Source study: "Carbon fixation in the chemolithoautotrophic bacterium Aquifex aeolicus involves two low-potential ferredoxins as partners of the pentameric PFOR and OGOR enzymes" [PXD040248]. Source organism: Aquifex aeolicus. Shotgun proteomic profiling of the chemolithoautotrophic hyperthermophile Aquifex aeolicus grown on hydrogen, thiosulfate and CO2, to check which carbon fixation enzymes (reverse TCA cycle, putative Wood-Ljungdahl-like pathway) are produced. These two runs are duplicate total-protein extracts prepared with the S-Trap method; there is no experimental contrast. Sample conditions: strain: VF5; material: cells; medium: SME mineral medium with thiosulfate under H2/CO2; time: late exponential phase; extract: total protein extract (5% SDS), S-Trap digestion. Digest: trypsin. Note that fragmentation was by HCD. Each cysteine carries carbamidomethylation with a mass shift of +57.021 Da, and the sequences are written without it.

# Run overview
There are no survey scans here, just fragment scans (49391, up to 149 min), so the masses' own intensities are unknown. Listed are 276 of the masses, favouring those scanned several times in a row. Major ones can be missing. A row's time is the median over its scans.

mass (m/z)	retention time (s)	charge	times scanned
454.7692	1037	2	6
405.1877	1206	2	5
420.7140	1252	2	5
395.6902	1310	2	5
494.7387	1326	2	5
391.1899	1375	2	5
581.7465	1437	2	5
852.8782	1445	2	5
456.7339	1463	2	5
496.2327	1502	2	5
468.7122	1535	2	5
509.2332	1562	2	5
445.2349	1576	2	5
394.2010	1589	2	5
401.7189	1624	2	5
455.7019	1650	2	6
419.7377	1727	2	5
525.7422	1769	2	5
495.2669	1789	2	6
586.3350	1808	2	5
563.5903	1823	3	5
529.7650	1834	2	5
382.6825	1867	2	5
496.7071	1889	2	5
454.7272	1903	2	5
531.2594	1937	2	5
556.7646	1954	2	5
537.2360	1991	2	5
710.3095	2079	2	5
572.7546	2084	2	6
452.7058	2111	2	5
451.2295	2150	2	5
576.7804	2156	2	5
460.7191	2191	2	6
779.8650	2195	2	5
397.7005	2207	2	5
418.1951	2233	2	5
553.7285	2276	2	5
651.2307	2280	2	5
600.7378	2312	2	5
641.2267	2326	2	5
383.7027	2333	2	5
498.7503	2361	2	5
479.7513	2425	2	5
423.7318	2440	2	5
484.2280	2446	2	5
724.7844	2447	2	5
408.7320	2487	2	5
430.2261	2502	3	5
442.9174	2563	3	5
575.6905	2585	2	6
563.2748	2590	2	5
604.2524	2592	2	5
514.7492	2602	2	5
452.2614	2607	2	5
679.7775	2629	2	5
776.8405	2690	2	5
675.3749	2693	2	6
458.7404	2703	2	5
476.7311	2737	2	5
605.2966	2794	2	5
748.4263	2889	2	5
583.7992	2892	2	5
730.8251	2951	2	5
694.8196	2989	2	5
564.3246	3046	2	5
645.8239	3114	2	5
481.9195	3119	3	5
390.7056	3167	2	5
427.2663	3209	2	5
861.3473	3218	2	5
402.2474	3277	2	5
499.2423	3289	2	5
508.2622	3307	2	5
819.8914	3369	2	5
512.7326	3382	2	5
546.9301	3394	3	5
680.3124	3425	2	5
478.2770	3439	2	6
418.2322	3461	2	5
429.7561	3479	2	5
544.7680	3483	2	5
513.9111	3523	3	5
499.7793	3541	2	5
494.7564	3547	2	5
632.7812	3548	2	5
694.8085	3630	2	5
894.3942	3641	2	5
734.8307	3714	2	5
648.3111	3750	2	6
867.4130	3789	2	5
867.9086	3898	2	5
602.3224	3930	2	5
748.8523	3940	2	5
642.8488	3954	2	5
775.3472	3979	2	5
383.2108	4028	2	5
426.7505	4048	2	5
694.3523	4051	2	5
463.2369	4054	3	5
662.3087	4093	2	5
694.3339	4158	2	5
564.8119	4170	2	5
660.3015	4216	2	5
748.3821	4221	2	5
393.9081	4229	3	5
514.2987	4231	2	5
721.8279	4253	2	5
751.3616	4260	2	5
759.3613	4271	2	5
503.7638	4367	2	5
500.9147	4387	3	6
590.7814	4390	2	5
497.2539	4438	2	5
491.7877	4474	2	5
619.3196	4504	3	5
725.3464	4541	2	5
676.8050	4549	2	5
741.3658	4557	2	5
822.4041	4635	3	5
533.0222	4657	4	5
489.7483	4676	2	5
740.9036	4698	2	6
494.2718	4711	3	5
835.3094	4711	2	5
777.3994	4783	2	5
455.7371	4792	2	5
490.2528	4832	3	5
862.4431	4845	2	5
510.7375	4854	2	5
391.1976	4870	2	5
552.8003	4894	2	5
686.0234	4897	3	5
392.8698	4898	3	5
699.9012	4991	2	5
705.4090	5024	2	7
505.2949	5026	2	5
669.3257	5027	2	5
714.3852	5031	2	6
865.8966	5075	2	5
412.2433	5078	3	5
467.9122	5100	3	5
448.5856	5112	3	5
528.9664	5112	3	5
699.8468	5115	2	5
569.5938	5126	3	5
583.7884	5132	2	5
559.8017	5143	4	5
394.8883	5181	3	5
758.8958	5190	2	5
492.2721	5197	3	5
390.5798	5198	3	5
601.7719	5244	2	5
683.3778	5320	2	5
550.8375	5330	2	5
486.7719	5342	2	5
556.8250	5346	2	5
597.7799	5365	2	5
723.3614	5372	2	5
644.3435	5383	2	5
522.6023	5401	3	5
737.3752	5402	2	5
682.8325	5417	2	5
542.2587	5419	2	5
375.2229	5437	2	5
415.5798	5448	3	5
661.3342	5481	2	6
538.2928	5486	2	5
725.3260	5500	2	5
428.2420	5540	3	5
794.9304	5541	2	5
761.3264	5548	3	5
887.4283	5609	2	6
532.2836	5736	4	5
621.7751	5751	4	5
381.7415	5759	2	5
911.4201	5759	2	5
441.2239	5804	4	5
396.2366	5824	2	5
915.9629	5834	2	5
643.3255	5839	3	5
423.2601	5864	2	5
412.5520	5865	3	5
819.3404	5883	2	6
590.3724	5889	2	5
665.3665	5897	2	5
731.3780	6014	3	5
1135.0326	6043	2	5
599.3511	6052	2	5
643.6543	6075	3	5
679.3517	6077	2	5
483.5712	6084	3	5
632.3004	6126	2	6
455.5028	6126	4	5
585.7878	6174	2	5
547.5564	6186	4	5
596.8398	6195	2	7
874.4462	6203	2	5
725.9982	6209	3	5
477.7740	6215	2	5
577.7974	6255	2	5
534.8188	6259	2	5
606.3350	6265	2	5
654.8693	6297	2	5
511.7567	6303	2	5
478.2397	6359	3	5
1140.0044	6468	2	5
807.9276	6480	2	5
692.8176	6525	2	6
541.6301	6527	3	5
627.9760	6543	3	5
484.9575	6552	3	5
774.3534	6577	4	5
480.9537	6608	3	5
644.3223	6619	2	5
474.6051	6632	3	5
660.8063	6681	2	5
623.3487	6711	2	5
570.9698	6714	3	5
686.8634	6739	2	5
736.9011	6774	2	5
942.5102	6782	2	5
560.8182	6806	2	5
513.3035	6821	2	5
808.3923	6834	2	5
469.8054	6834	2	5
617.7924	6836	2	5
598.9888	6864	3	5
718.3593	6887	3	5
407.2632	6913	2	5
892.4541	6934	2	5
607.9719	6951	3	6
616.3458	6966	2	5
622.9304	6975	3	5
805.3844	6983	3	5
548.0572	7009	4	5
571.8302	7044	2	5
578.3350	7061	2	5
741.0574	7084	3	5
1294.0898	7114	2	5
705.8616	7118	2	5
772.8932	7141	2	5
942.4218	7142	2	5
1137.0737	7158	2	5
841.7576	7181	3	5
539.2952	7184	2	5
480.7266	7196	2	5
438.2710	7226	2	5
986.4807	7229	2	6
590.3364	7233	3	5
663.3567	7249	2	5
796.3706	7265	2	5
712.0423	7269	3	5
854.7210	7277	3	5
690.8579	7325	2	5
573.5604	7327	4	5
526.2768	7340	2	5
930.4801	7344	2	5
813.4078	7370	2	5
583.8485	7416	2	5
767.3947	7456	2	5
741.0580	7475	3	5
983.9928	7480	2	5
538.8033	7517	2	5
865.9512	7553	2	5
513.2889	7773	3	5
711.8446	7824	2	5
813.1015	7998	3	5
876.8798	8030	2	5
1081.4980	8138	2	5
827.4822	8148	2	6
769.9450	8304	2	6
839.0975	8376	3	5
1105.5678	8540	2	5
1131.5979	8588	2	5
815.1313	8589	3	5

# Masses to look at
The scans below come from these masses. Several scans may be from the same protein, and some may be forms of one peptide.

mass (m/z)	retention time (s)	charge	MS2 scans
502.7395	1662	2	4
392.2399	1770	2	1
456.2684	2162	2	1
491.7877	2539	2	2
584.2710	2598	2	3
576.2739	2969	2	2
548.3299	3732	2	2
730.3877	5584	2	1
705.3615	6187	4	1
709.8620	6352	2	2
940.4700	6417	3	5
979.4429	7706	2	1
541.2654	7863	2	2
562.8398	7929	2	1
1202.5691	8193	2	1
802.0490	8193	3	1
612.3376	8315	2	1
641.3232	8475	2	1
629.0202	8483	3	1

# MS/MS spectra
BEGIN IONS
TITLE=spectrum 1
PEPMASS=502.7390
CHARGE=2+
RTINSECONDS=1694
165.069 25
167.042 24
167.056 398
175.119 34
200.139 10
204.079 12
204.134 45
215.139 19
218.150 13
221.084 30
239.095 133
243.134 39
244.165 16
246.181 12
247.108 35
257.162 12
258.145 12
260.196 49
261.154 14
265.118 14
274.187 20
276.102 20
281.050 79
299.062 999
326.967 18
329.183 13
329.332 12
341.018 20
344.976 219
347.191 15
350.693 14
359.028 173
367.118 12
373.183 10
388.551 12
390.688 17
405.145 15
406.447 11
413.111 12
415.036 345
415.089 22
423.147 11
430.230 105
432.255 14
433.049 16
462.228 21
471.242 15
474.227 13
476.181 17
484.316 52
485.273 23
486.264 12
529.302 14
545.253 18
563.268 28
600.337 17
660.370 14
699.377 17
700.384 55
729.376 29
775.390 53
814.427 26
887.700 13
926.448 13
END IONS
Proposed sequence: M(+15.99)QEAVPEGK
How sure: 65%
Alternative assignments: something else, 35%
From: Malonyl CoA-acyl carrier protein transacylase (fabD, O67041), if the peptide is right
Ion assignments:
- y4, 430.230
- y2, 204.134
- y7, 729.376
- b2, 276.102
- y6, 600.337
- b4, 476.181
- b3, 405.145
- y5, 529.302

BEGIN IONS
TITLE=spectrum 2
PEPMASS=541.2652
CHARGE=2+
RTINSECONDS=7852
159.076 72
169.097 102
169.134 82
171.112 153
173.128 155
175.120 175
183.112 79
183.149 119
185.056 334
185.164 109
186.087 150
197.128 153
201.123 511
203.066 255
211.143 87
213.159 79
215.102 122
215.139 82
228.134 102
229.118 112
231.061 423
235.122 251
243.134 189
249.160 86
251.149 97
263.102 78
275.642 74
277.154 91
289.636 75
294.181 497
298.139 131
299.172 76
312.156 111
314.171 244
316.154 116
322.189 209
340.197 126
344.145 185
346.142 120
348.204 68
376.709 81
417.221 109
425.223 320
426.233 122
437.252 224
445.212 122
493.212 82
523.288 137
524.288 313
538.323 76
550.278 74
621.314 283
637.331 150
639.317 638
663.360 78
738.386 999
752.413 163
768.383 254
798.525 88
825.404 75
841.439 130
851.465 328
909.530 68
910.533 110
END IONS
Proposed sequence: DDIVDVMFK
How sure: 99%
From: Malonyl CoA-acyl carrier protein transacylase (fabD, O67041)
Ion assignments:
- y6, 738.386
- y5, 639.317
- int(DI-CO), 201.123
- y2, 294.181
- b2, 231.061
- y7, 851.465
- y3, 425.223
- y4, 524.288
- a2, 203.066
- int(VDV), 314.171
- b3, 344.145
- int(VD), 215.102
- y7(2+), 426.233
- int(VDVM), 445.212
- int(DVM), 346.142
- a3, 316.154
- int(DI), 229.118
- int(IV-CO), 185.164
- y2-NH3, 277.154
- int(DVMF), 493.212
- int(IV), 213.159

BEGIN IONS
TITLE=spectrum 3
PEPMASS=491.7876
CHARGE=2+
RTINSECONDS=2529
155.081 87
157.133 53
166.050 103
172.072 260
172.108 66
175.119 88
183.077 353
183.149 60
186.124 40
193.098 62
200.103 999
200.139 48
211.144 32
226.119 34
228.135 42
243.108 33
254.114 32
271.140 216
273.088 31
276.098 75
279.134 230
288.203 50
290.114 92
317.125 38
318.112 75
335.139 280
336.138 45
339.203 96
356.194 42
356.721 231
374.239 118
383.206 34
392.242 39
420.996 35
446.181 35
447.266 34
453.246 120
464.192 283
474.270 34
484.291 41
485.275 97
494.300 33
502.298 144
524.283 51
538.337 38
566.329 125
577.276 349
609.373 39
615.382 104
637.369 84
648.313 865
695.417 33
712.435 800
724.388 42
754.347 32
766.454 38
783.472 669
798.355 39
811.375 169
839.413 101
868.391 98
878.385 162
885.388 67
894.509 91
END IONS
Proposed sequence: AQAPIQNIK
How sure: 99%
From: Malonyl CoA-acyl carrier protein transacylase (fabD, O67041)
Ion assignments:
- b2, 200.103
- y6, 712.435
- y7, 783.472
- b2-NH3, 183.077
- y6(2+), 356.721
- b3, 271.140
- y4, 502.298
- int(PIQNI), 566.329
- int(PIQN), 453.246
- y3, 374.239
- y5, 615.382
- y4-NH3, 485.275
- int(PIQ), 339.203
- y8-NH3, 894.509
- a2, 172.108
- int(PI-CO), 183.149
- int(NI-CO), 200.139
- int(NI), 228.135
- int(IQN), 356.194
- y4-H2O, 484.291
- y7(2+), 392.242
- int(QN), 243.108
- int(PI), 211.144
- b3-NH3, 254.114

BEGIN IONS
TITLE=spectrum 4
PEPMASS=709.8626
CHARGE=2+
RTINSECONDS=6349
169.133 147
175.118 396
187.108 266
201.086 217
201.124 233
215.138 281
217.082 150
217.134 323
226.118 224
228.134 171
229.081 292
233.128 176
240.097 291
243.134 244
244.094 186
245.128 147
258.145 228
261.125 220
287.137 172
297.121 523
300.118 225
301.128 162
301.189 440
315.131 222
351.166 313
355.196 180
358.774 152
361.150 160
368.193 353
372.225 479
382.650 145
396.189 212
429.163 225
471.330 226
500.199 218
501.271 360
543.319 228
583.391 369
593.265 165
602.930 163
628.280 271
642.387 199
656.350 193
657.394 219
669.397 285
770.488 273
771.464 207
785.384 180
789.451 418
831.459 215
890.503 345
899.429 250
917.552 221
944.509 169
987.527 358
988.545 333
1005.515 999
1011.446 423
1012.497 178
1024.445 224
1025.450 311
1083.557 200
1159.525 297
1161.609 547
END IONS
Proposed sequence: EQGVDTFVEIGPK
How sure: 99%
From: Malonyl CoA-acyl carrier protein transacylase (fabD, O67041)
Ion assignments:
- y9, 1005.515
- y11, 1161.609
- b3-H2O, 297.121
- y3, 301.189
- y7, 789.451
- y9-H2O, 987.527
- y8, 890.503
- b2-H2O, 240.097
- y5, 543.319
- b3, 315.131
- b4-H2O, 396.189
- y6, 642.387
- a3, 287.137

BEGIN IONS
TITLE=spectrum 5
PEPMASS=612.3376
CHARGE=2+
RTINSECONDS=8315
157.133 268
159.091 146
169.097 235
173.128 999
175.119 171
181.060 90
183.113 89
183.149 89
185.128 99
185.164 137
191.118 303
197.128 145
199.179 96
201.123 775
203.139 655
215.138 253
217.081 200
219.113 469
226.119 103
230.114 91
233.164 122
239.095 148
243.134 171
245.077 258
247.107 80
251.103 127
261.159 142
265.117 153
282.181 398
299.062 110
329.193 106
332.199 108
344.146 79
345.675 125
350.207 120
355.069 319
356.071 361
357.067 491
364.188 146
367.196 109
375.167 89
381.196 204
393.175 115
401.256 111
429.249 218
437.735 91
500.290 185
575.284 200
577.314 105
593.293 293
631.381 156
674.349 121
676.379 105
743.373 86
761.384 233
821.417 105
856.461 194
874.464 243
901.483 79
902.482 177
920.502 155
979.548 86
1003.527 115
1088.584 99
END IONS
Proposed sequence: TVYTQPALFAI
How sure: 99%
From: Malonyl CoA-acyl carrier protein transacylase (fabD, O67041)
Ion assignments:
- a2, 173.128
- b2, 201.123
- y2, 203.139
- int(PAL), 282.181
- b5, 593.293
- b8, 874.464
- b7, 761.384
- int(PALF), 429.249
- b5-H2O, 575.284
- b8-H2O, 856.461
- int(PALFA), 500.290
- y6, 631.381
- b3, 364.188
- y3, 350.207
- b9-H2O, 1003.527
- int(YTQ), 393.175
- y3-H2O, 332.199
- y2-H2O, 185.128
- b2-H2O, 183.113
- int(YTQ-H2O), 375.167
- b7-H2O, 743.373

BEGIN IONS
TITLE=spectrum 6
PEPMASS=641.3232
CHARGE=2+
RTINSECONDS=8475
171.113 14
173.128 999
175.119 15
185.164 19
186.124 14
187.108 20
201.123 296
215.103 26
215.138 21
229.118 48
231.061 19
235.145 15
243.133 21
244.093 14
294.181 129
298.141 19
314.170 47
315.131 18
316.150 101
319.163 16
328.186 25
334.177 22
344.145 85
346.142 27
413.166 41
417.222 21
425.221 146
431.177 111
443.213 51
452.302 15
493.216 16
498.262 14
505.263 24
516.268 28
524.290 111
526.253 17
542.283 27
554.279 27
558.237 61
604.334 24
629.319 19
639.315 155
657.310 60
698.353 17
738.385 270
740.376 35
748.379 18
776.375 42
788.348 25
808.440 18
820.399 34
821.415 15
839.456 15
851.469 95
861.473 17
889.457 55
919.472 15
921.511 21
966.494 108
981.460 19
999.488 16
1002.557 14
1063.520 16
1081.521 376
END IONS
Relative to scan 2, the neutral mass is about 200.12 Da heavier. The peaks in common include that scan's y2, y3, y4, y5, y6 and y7. Moved by the same mass: scan 2's b2 to 431.177 (b4 here).
Proposed sequence: SLDDIVDVMFK
How sure: 99%
From: Malonyl CoA-acyl carrier protein transacylase (fabD, O67041)
Ion assignments:
- a2, 173.128
- y9, 1081.521
- b2, 201.123
- y6, 738.385
- y5, 639.315
- y3, 425.221
- y2, 294.181
- b4, 431.177
- y4, 524.290
- y8, 966.494
- b3, 316.150
- y7, 851.469
- int(LDD), 344.145
- int(DDIV), 443.213
- int(LD), 229.118
- int(VDV), 314.170
- b4-H2O, 413.166
- int(DVM), 346.142
- int(VD), 215.103
- int(DIV), 328.186
- int(VD-CO), 187.108
- b3-H2O, 298.141
- int(DD), 231.061
- b5-H2O, 526.253
- y9-H2O, 1063.520

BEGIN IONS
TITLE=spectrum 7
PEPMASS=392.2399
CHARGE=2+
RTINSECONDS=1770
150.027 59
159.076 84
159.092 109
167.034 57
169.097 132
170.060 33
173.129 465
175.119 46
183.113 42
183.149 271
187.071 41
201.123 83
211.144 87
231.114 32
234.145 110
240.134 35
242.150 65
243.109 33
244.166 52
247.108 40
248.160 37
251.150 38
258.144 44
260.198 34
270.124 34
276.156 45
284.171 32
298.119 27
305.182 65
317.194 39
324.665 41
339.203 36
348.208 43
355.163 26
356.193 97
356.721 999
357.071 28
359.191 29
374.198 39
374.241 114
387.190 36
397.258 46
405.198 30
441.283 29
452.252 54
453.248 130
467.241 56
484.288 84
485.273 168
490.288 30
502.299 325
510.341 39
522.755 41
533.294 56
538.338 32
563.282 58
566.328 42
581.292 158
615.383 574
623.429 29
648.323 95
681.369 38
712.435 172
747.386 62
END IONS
Relative to scan 3, this peptide measures about 199.10 Da lighter. The peaks in common include that scan's y3, y4, y5, y6 and y6(2+).
Proposed sequence: APIQNIK
How sure: 99%
From: Malonyl CoA-acyl carrier protein transacylase (fabD, O67041)
Ion assignments:
- y6(2+), 356.721
- y5, 615.383
- y4, 502.299
- int(PI-CO), 183.149
- y6, 712.435
- y4-NH3, 485.273
- b2, 169.097
- int(PIQN), 453.248
- y3, 374.241
- int(IQN), 356.193
- int(PI), 211.144
- y4-H2O, 484.288
- int(IQ), 242.150
- y6-NH3(2+), 348.208
- int(PIQNI), 566.328
- int(PIQ), 339.203
- y2, 260.198
- int(QN), 243.109

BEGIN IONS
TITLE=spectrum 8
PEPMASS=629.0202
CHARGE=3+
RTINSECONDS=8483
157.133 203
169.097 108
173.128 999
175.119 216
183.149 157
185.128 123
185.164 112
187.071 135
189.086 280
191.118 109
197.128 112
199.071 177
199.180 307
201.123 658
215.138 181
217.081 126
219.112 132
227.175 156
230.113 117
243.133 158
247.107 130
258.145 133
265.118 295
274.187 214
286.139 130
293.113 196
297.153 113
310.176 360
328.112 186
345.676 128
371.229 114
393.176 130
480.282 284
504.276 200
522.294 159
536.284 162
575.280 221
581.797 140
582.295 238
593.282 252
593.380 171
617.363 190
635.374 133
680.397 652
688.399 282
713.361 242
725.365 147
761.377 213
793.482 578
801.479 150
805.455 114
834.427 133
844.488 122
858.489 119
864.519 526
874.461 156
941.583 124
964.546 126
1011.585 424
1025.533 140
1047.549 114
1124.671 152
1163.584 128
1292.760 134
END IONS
Relative to scan 5, the neutral mass is about 661.38 Da heavier. Recurring here: that scan's b2, b7 and b8. Moved by the same mass: scan 5's y2 to 864.519 (y8 here), y3 to 1011.585 (y9 here), y6 to 1292.760 (y12 here).
Proposed sequence: TVYTQPALFAISLGIYK
How sure: 99%
From: Malonyl CoA-acyl carrier protein transacylase (fabD, O67041)
Ion assignments:
- a2, 173.128
- b2, 201.123
- y6, 680.397
- y7, 793.482
- y8, 864.519
- y9, 1011.585
- y2, 310.176
- int(YT), 265.118
- y4, 480.282
- b5-H2O, 575.280
- b7, 761.377
- int(AL-CO), 157.133
- b8, 874.461
- y10, 1124.671
- y12, 1292.760
- int(SLG), 258.145
- int(FA), 219.112
- int(YTQ), 393.176
- int(YT-H2O), 247.107
- int(AL), 185.128
- int(TQ), 230.113
- int(ISLG), 371.229
- int(QPA), 297.153
- int(FA-CO), 191.118
- int(PA), 169.097

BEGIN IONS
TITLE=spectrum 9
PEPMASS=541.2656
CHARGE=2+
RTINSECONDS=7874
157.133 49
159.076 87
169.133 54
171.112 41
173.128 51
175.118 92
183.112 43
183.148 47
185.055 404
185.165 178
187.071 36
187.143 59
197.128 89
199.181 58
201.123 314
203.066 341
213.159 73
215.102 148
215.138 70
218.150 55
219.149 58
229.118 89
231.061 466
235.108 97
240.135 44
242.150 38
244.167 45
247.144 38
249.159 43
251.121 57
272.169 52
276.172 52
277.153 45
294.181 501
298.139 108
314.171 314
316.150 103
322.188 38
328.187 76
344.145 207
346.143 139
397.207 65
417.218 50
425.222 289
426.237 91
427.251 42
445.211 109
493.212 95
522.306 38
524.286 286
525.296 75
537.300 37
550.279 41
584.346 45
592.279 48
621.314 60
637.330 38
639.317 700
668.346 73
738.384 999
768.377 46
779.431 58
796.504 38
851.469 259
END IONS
Same precursor as scan 2 and at about the same time. Recurring here: scan 2's b3, y2, y3, y4, y5, y6, y7 and y7(2+).
Proposed sequence: DDIVDVMFK
How sure: 99%
From: Malonyl CoA-acyl carrier protein transacylase (fabD, O67041)
Ion assignments:
- y6, 738.384
- y5, 639.317
- y2, 294.181
- b2, 231.061
- a2, 203.066
- int(DI-CO), 201.123
- int(VDV), 314.171
- y3, 425.222
- y4, 524.286
- y7, 851.469
- b3, 344.145
- int(IV-CO), 185.165
- int(VD), 215.102
- int(DVM), 346.143
- int(VDVM), 445.211
- a3, 316.150
- int(DVMF), 493.212
- y7(2+), 426.237
- int(DI), 229.118
- int(DIV), 328.187
- int(IV), 213.159
- y2-H2O, 276.172
- y2-NH3, 277.153

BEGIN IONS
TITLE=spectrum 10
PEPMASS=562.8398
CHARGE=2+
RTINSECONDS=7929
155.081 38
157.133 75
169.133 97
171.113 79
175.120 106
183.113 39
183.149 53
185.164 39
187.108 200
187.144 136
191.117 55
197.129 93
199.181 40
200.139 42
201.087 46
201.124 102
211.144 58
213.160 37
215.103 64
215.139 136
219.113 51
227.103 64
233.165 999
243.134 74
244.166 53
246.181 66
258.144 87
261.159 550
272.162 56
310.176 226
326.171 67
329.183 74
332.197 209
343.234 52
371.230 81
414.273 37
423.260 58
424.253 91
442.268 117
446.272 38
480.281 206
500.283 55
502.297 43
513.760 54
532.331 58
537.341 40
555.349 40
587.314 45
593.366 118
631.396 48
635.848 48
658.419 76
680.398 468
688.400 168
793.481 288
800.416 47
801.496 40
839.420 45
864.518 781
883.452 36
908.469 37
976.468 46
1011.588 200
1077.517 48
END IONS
Relative to scan 8, the neutral mass is about 760.37 Da lighter. Recurring here: that scan's y2, y4, y6, y7, y8 and y9.
Proposed sequence: LFAISLGIYK
How sure: 99%
From: Malonyl CoA-acyl carrier protein transacylase (fabD, O67041)
Ion assignments:
- a2, 233.165
- y8, 864.518
- b2, 261.159
- y6, 680.398
- y7, 793.481
- y2, 310.176
- b3, 332.197
- y4, 480.281
- y9, 1011.588
- y5, 593.366
- int(IS), 201.124
- y8-NH3(2+), 424.253
- int(SLG), 258.144
- int(ISLG), 371.230
- int(LG), 171.113
- y3, 423.260
- int(AIS), 272.162
- int(FA-CO), 191.117
- int(FA), 219.113
- int(IS-H2O), 183.113

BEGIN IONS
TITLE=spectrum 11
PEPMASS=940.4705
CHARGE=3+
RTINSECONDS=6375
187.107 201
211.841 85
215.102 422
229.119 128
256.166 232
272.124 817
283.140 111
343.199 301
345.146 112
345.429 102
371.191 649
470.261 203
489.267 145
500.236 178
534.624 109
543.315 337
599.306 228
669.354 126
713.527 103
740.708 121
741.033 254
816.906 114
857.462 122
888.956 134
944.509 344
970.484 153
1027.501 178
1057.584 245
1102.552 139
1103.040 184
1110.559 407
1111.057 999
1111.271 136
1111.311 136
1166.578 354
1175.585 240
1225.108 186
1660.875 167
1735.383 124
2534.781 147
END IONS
Proposed sequence: DVGVVEPAN(+0.98)YNSSTQTVISGEKPAVEK
How sure: 45%
Alternative assignments: DVGVVEPANYN(+0.98)SSTQTVISGEKPAVEK, 40%; something else, 15%
Localization is not certain.
From: Malonyl CoA-acyl carrier protein transacylase (fabD, O67041)
Ion assignments, taking the likeliest candidate:
- y21(2+), 1111.057
- b3, 272.124
- b4, 371.191
- b2, 215.102
- y22-H2O(2+), 1166.578
- y9, 944.509
- y5, 543.315
- a4, 343.199
- y10, 1057.584
- y22(2+), 1175.585
- int(VGV), 256.166
- b6, 599.306
- b5, 470.261
- a2, 187.107
- y23(2+), 1225.108
- y16, 1660.875
- y21-NH3(2+), 1102.552
- int(VE), 229.119
- y8, 857.462

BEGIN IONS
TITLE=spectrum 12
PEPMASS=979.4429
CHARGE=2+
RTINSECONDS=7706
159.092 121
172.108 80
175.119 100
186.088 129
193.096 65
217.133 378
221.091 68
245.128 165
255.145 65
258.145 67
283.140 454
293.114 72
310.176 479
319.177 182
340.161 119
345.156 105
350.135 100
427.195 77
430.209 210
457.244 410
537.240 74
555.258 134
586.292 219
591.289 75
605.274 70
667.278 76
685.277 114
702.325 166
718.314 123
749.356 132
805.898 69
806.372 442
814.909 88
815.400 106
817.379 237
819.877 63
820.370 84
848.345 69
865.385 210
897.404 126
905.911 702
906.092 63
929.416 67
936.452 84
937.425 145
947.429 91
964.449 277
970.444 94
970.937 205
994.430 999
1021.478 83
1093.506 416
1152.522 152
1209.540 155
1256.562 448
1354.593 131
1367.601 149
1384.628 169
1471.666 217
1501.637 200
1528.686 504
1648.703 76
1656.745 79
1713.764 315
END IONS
Proposed sequence: FPGQGSQYVGMGYEFYK
How sure: 99%
From: Malonyl CoA-acyl carrier protein transacylase (fabD, O67041)
Ion assignments:
- y8, 994.430
- y16(2+), 905.911
- y13, 1528.686
- y2, 310.176
- int(PGQ), 283.140
- y10, 1256.562
- y6, 806.372
- y9, 1093.506
- y3, 457.244
- a2, 217.133
- y15, 1713.764
- b9, 964.449
- y4, 586.292
- y12, 1471.666
- b4, 430.209
- b8, 865.385
- parent-NH3(2+), 970.937
- b14, 1501.637
- y11, 1384.628
- b7, 702.325
- b2, 245.128
- b12, 1209.540
- b11, 1152.522
- y11-NH3, 1367.601
- y7, 937.425
- int(PGQGSQ), 555.258
- y5, 749.356
- b13-H2O, 1354.593
- int(GQ), 186.088
- y16-NH3(2+), 897.404
- int(PGQG), 340.161
- int(GYE), 350.135
- parent-H2O(2+), 970.444
- b9-NH3, 947.429
- y14-NH3(2+), 820.370
- b10, 1021.478
- y14, 1656.745
- int(PGQGS), 427.195
- b15, 1648.703
- int(YE), 293.114
- b8-NH3, 848.345
- int(GY), 221.091
- int(GY-CO), 193.096
- y14-H2O(2+), 819.877

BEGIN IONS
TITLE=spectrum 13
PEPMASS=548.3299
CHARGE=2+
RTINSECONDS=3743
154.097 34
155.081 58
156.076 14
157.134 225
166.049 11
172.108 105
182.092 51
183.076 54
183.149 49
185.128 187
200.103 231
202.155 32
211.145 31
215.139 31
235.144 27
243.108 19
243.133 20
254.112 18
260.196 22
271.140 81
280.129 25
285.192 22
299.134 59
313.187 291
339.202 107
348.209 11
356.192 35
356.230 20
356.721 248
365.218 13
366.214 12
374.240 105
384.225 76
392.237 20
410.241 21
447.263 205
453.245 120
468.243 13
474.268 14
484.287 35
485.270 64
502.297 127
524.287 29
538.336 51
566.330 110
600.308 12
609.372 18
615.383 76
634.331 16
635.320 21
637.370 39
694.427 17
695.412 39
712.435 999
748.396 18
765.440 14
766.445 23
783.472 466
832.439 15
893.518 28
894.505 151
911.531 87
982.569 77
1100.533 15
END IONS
Relative to scan 3, the neutral mass is about 113.08 Da heavier. Shared peaks include scan 3's y3, y4, y5, y6, y6(2+), y7 and y7(2+). Shifted by that mass: that scan's b2 to 313.187 (b3 here), b3 to 384.225 (b4 here).
Proposed sequence: LAQAPIQNIK
How sure: 99%
From: Malonyl CoA-acyl carrier protein transacylase (fabD, O67041)
Ion assignments:
- y6, 712.435
- y7, 783.472
- b3, 313.187
- y6(2+), 356.721
- int(AQ), 200.103
- a2, 157.134
- b2, 185.128
- y8-NH3, 894.505
- y4, 502.297
- int(PIQN), 453.245
- int(PIQNI), 566.330
- int(PIQ), 339.202
- int(AQ-CO), 172.108
- y3, 374.240
- y8, 911.531
- int(AQA), 271.140
- y9, 982.569
- y5, 615.383
- b4, 384.225
- y4-NH3, 485.270
- int(PI-CO), 183.149
- y6-NH3, 695.412
- y4-H2O, 484.287
- int(IQN), 356.192
- int(PI), 211.145
- y7-NH3, 766.445
- a3, 285.192
- y2, 260.196
- int(QAPI), 410.241
- y3-H2O, 356.230
- y7(2+), 392.237
- int(QN), 243.108
- b4-H2O, 366.214
- y6-NH3(2+), 348.209

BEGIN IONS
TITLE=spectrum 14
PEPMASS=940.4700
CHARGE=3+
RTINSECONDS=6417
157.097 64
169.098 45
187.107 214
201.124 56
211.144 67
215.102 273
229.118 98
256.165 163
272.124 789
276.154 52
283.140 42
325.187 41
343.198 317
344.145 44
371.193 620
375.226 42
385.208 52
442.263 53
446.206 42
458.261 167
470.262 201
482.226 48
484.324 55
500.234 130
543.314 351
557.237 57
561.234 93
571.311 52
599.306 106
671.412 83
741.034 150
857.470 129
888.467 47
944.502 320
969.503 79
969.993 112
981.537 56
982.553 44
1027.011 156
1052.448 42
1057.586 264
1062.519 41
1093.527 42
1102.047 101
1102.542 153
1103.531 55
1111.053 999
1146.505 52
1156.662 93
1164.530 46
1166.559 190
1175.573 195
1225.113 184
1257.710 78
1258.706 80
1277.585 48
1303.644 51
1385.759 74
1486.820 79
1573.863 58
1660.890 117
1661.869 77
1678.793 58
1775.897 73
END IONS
Proposed sequence: DVGVVEPANYN(+0.98)SSTQTVISGEKPAVEK
How sure: 80%
Alternative assignments: DVGVVEPAN(+0.98)YNSSTQTVISGEKPAVEK, 10%
Localization is not certain.
From: Malonyl CoA-acyl carrier protein transacylase (fabD, O67041)
Ion assignments, taking the likeliest candidate:
- y21(2+), 1111.053
- b3, 272.124
- b4, 371.193
- y5, 543.314
- y9, 944.502
- a4, 343.198
- b2, 215.102
- y10, 1057.586
- a2, 187.107
- b5, 470.262
- y22(2+), 1175.573
- y22-H2O(2+), 1166.559
- y23(2+), 1225.113
- int(VGV), 256.165
- y19(2+), 1027.011
- y21-NH3(2+), 1102.542
- y8, 857.470
- y16, 1660.890
- y18(2+), 969.993
- b6, 599.306
- y21-H2O(2+), 1102.047
- int(VE), 229.118
- int(PANYN(+0.98)), 561.234
- y11, 1156.662
- y6, 671.412
- y12+i, 1258.706
- y14, 1486.820
- y12, 1257.710
- y13, 1385.759
- y17, 1775.897
- int(VG), 157.097
- y15, 1573.863
- int(TV), 201.124
- a6, 571.311
- y2, 276.154
- int(GVVE), 385.208
- y17(2+), 888.467
- int(PA), 169.098
- y3, 375.226
- int(PANY), 446.206
- int(PAN), 283.140
- y20(2+), 1062.519

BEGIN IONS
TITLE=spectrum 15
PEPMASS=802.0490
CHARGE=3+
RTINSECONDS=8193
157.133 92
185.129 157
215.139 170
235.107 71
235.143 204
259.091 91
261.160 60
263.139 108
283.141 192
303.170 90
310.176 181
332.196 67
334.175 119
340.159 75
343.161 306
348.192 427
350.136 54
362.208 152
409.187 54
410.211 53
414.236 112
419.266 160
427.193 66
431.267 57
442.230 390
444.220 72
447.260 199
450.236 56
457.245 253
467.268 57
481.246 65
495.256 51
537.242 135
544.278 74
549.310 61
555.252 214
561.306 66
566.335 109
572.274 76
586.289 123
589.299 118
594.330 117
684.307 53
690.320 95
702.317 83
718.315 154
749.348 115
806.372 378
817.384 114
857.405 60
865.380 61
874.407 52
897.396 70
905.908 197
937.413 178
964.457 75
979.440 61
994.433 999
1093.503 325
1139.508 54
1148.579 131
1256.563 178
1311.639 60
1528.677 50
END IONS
Relative to scan 12, this peptide measures about 446.25 Da heavier. The peaks in common include scan 12's y5, y6, y7, y8, y9, y10, y13 and y16(2+). Moved by the same mass: that scan's b7 to 1148.579 (b11 here), b8 to 1311.639 (b12 here).
Proposed sequence: LAYVFPGQGSQYVGMGYEFYK
How sure: 99%
From: Malonyl CoA-acyl carrier protein transacylase (fabD, O67041)
Ion assignments:
- y8, 994.433
- b3, 348.192
- y6, 806.372
- y9, 1093.503
- y3, 457.245
- int(PGQGSQ), 555.252
- int(YV-CO), 235.143
- b4, 447.260
- y16(2+), 905.908
- int(PGQ), 283.141
- y2, 310.176
- y10, 1256.563
- y7, 937.413
- a4, 419.266
- b2, 185.129
- b11, 1148.579
- y4, 586.289
- int(AYV), 334.175
- b5, 594.330
- y5, 749.348
- a5, 566.335
- int(YV), 263.139
- a2, 157.133
- int(PGQG), 340.159
- int(AY), 235.107
- y16-NH3(2+), 897.396
- int(PGQGS), 427.193
- int(AYVF), 481.246
- y17(2+), 979.440
- b12, 1311.639
- int(GYE), 350.136
- y11-NH3(2+), 684.307
- int(YVF), 410.211
- y13, 1528.677

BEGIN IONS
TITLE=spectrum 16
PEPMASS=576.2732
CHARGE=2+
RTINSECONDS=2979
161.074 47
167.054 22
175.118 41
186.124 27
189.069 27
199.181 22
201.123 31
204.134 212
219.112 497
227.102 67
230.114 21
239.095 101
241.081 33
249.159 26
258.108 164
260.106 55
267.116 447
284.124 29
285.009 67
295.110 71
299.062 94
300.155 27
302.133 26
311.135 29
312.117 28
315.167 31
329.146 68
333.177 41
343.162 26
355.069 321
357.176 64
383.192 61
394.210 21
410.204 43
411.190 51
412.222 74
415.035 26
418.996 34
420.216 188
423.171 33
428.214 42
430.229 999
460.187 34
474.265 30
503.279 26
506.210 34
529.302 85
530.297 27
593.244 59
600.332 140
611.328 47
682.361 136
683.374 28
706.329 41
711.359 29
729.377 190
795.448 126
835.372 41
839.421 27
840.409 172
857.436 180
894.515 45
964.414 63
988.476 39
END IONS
Proposed sequence: YMQEAVPEGK
How sure: 99%
From: Malonyl CoA-acyl carrier protein transacylase (fabD, O67041)
Ion assignments:
- y4, 430.229
- a2, 267.116
- y2, 204.134
- y7, 729.377
- y8-H2O(2+), 420.216
- y8, 857.436
- y8-NH3, 840.409
- int(QE), 258.108
- y6, 600.332
- y5, 529.302
- y4-H2O, 412.222
- b2, 295.110
- int(QEA), 329.146
- int(PE), 227.102
- int(VPEG), 383.192
- int(MQ), 260.106
- int(QEAV), 428.214
- y3, 333.177
- y9, 988.476
- int(MQEA), 460.187
- b3, 423.171
- y3-H2O, 315.167
- int(QEA-H2O), 311.135
- int(PEG), 284.124
- y2-H2O, 186.124
- y8-H2O, 839.421
- int(EAV), 300.155
- int(QE-CO), 230.114

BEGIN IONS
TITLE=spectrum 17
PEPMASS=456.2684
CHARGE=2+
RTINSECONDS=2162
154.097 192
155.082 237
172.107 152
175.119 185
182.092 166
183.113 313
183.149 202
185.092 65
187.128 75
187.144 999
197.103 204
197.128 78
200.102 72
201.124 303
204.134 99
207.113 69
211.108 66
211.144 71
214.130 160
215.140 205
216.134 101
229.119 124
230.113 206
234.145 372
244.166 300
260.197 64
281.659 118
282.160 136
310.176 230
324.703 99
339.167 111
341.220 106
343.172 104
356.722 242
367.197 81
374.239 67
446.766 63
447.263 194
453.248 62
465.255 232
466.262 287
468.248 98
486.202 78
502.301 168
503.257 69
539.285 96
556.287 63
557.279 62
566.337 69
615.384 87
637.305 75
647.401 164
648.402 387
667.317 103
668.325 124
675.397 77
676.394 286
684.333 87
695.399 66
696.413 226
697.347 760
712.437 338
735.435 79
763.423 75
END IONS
Compared with scan 3, the neutral mass is about 71.04 Da lighter. The peaks in common include scan 3's y3, y4, y5, y6 and y6(2+). Moved by the same mass: scan 3's b3 to 200.102 (b2 here).
Proposed sequence: QAPIQNIK
How sure: 85%
Alternative assignments: something else, 15%
From: Malonyl CoA-acyl carrier protein transacylase (fabD, O67041)
Ion assignments:
- y6, 712.437
- y6(2+), 356.722
- parent-H2O(2+), 447.263
- y4, 502.301
- b2-H2O, 182.092
- a2, 172.107
- y5, 615.384
- b2, 200.102
- y3, 374.239
- y6-NH3, 695.399
- y2, 260.197

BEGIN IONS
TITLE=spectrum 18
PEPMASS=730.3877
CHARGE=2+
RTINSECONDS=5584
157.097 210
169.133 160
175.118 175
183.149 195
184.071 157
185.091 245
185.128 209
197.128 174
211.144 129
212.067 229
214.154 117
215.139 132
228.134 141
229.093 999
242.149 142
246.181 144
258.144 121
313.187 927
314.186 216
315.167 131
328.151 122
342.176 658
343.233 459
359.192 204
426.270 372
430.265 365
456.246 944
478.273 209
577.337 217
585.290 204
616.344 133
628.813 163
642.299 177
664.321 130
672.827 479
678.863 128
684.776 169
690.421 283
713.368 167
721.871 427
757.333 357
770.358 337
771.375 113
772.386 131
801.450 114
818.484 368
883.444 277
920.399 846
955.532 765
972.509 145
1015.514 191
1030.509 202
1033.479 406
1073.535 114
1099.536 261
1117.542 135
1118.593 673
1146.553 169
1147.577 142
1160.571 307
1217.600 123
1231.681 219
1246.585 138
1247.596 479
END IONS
Proposed sequence: NNLYHQIFSPVK
How sure: 99%
From: Malonyl CoA-acyl carrier protein transacylase (fabD, O67041)
Ion assignments:
- b2, 229.093
- y8, 955.532
- y9, 1118.593
- b3, 342.176
- y3, 343.233
- parent-NH3(2+), 721.871
- y7, 818.484
- y4, 430.265
- b6, 770.358
- y6, 690.421
- b7, 883.444
- b9-H2O, 1099.536
- int(SP), 185.091
- b2-NH3, 212.067
- y10, 1231.681
- y5, 577.337
- a3, 314.186
- int(SP-CO), 157.097
- y8(2+), 478.273
- b8, 1030.509
- b5, 642.299
- int(PV), 197.128
- int(PV-CO), 169.133
- y2, 246.181
- int(QI), 242.149
- int(NL), 228.134
- b9, 1117.542
- y10(2+), 616.344
- int(QI-CO), 214.154
- y7-NH3, 801.450

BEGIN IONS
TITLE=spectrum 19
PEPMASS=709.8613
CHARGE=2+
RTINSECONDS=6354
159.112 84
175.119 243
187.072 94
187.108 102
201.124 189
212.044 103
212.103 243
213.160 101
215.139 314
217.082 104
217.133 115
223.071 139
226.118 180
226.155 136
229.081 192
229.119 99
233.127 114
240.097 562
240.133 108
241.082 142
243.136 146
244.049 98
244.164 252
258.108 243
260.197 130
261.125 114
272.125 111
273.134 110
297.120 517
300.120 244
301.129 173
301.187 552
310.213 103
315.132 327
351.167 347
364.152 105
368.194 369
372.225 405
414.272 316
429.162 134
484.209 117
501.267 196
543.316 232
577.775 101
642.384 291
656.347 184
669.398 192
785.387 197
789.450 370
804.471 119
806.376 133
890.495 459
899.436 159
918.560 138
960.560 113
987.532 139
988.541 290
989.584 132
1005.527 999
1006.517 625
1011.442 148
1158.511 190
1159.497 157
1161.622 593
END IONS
The same precursor as scan 4 and at about the same time. Shared peaks include scan 4's b3, y3, y5, y6, y7, y8, y9 and y11.
Proposed sequence: EQGVDTFVEIGPK
How sure: 99%
From: Malonyl CoA-acyl carrier protein transacylase (fabD, O67041)
Ion assignments:
- y9, 1005.527
- y11, 1161.622
- b2-H2O, 240.097
- y3, 301.187
- b3-H2O, 297.120
- y8, 890.495
- y7, 789.450
- b3, 315.132
- y4, 414.272
- int(EI-CO), 215.139
- y6, 642.384
- y2, 244.164
- b2, 258.108
- y5, 543.316
- int(VE-CO), 201.124
- int(EI), 243.136
- b2-NH3, 241.082
- y9-H2O, 987.532
- y2-H2O, 226.155
- int(GVD), 272.125
- int(DTF), 364.152
- int(DT), 217.082
- int(VE), 229.119

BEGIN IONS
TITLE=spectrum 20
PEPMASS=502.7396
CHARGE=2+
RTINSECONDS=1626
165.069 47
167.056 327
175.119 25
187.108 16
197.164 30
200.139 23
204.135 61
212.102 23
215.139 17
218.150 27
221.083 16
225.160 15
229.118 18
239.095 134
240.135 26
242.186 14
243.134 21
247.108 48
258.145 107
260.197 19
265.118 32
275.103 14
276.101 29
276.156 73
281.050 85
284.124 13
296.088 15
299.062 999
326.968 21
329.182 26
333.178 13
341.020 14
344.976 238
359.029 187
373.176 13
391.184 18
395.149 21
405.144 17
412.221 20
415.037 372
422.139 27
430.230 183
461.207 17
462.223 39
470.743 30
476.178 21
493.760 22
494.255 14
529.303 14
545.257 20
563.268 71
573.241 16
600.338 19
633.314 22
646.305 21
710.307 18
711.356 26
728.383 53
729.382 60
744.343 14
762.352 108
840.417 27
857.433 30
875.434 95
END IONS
Compared with scan 16, the neutral mass is about 147.07 Da lighter. Recurring here: that scan's y2, y3, y4, y5, y6, y7 and y8. Shifted by that mass: scan 16's b3 to 276.101 (b2 here).
Proposed sequence: M(+15.99)QEAVPEGK
How sure: 90%
From: Malonyl CoA-acyl carrier protein transacylase (fabD, O67041)
Ion assignments:
- y4, 430.230
- y2, 204.135
- y7, 729.382
- parent-CH4SO(2+), 470.743
- y8, 857.433
- b2, 276.101
- y8-NH3, 840.417
- y7-H2O, 711.356
- b2-CH4SO, 212.102
- b4, 476.178
- y4-H2O, 412.221
- y6, 600.338
- b3, 405.144
- y2-NH3, 187.108
- y5, 529.303
- y3, 333.178

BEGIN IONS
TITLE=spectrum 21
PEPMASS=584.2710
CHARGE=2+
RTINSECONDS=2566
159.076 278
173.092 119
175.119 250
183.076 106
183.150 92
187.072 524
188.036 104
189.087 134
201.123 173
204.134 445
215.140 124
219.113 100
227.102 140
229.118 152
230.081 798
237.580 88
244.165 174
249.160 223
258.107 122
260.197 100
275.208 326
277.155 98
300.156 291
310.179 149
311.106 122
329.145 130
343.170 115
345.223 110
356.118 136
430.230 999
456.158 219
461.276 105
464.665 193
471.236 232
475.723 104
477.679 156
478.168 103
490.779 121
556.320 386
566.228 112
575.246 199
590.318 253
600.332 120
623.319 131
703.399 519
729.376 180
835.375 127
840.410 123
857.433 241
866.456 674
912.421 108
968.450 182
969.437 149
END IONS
Compared with scan 16, this peptide measures about 16.00 Da heavier. Recurring here: scan 16's y2, y4, y6, y7 and y8. Shifted by that mass: scan 16's b2 to 311.106.
Proposed sequence: YM(+15.99)QEAVPEGK
How sure: 99%
From: Malonyl CoA-acyl carrier protein transacylase (fabD, O67041)
Ion assignments:
- y4, 430.230
- y2, 204.134
- y8, 857.433
- b5-CH4SO, 575.246
- y7, 729.376
- int(QEA), 329.145
- b7, 835.375
- y8-NH3, 840.410
- b2, 311.106
- y6, 600.332
Likely also present: GELYLEGEKK (2+), giving b2 187.072, y2 275.208, b3 300.156, y5 590.318, y6 703.399, y7 866.456

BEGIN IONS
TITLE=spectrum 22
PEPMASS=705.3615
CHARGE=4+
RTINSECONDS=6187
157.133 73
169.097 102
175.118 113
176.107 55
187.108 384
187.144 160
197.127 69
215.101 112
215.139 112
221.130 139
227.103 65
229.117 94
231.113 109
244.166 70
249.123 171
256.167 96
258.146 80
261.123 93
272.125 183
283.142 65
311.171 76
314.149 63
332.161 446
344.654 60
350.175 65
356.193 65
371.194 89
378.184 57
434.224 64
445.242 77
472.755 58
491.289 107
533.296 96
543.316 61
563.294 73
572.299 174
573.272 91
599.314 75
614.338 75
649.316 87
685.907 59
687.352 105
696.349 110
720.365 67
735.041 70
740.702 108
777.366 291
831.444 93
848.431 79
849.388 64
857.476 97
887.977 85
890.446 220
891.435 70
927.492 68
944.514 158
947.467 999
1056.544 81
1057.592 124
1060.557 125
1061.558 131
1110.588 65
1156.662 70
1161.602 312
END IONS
Proposed sequence: DVGVVEPANYNSSTQTVISGEKPAVEK
How sure: 90%
From: Malonyl CoA-acyl carrier protein transacylase (fabD, O67041)
Ion assignments:
- a2, 187.108
- b3, 272.125
- y9, 944.514
- y10, 1057.592
- b2, 215.101
- b7, 696.349
- y21(3+), 740.702
- y8, 857.476
- int(VGV), 256.167
- b4, 371.194
- y17(2+), 887.977
- y2-H2O, 258.146
- b6, 599.314
- y11, 1156.662
- y9-NH3, 927.492
- int(PAN), 283.142
- y5, 543.316
- y9(2+), 472.755

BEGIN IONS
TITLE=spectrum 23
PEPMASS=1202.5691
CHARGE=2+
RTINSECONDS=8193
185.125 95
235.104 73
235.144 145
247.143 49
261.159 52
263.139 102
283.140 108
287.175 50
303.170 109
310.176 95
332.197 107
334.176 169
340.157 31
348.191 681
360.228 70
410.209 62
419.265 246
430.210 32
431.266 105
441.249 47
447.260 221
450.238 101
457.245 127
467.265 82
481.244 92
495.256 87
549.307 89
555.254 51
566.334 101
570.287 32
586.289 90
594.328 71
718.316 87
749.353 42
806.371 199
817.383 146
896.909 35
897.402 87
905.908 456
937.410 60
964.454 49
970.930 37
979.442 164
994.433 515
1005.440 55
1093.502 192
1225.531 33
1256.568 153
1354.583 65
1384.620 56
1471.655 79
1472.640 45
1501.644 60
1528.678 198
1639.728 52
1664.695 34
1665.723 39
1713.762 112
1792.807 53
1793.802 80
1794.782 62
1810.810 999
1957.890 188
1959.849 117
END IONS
Same neutral mass as scan 15, at another charge and at about the same time. Recurring here: scan 15's y6, y7, y8, y9, y10, y13, y16(2+) and y17(2+).
Proposed sequence: LAYVFPGQGSQYVGMGYEFYK
How sure: 99%
From: Malonyl CoA-acyl carrier protein transacylase (fabD, O67041)
Ion assignments:
- y16, 1810.810
- b3, 348.191
- y8, 994.433
- y16(2+), 905.908
- a4, 419.265
- b4, 447.260
- y6, 806.371
- y13, 1528.678
- y9, 1093.502
- y17, 1957.890
- int(AYV), 334.176
- y17(2+), 979.442
- y10, 1256.568
- int(YV-CO), 235.144
- y3, 457.245
- y15, 1713.762
- int(PGQ), 283.140
- int(YV), 263.139
- a5, 566.334
- y2, 310.176
- int(AYVF), 481.244
- y4, 586.289
- y16-NH3(2+), 897.402
- y16-H2O+i, 1793.802
- y12, 1471.655
- b5, 594.328
- int(YVF), 410.209
- y7, 937.410
- y11, 1384.620
- y16-H2O, 1792.807
- int(PGQGSQ), 555.254
- int(VF), 247.143
- y5, 749.353
- y17-NH3(2+), 970.930
- y16-H2O(2+), 896.909
- int(FPGQ), 430.210

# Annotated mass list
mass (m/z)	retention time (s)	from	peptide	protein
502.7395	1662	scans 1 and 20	M(+15.99)QEAVPEGK	fabD
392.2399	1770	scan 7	APIQNIK	fabD
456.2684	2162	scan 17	QAPIQNIK	fabD
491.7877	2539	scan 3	AQAPIQNIK	fabD
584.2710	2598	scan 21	YM(+15.99)QEAVPEGK	fabD
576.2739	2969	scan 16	YMQEAVPEGK	fabD
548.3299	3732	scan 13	LAQAPIQNIK	fabD
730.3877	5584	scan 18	NNLYHQIFSPVK	fabD
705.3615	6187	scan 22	DVGVVEPANYNSSTQTVISGEKPAVEK	fabD
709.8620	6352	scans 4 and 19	EQGVDTFVEIGPK	fabD
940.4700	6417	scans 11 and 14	DVGVVEPANYN(+0.98)SSTQTVISGEKPAVEK (site uncertain)	fabD
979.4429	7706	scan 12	FPGQGSQYVGMGYEFYK	fabD
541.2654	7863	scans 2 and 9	DDIVDVMFK	fabD
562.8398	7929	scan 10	LFAISLGIYK	fabD
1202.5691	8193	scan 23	LAYVFPGQGSQYVGMGYEFYK	fabD
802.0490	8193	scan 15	LAYVFPGQGSQYVGMGYEFYK	fabD
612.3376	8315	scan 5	TVYTQPALFAI	fabD
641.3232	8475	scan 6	SLDDIVDVMFK	fabD
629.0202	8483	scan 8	TVYTQPALFAISLGIYK	fabD

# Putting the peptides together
- Scans 2, 3, 4, 5, 6, 7, 8, 9, 10, 11, 12, 13, 14, 15, 16, 17, 18, 19, 20, 21, 22 and 23: 16 peptides of Malonyl CoA-acyl carrier protein transacylase (fabD, O67041). These scans cover residues 17-37, 56-66, 75-91, 136-145, 168-194, 231-240, 260-271 and 281-293 of its 326 residues. Scan 1 may belong here too.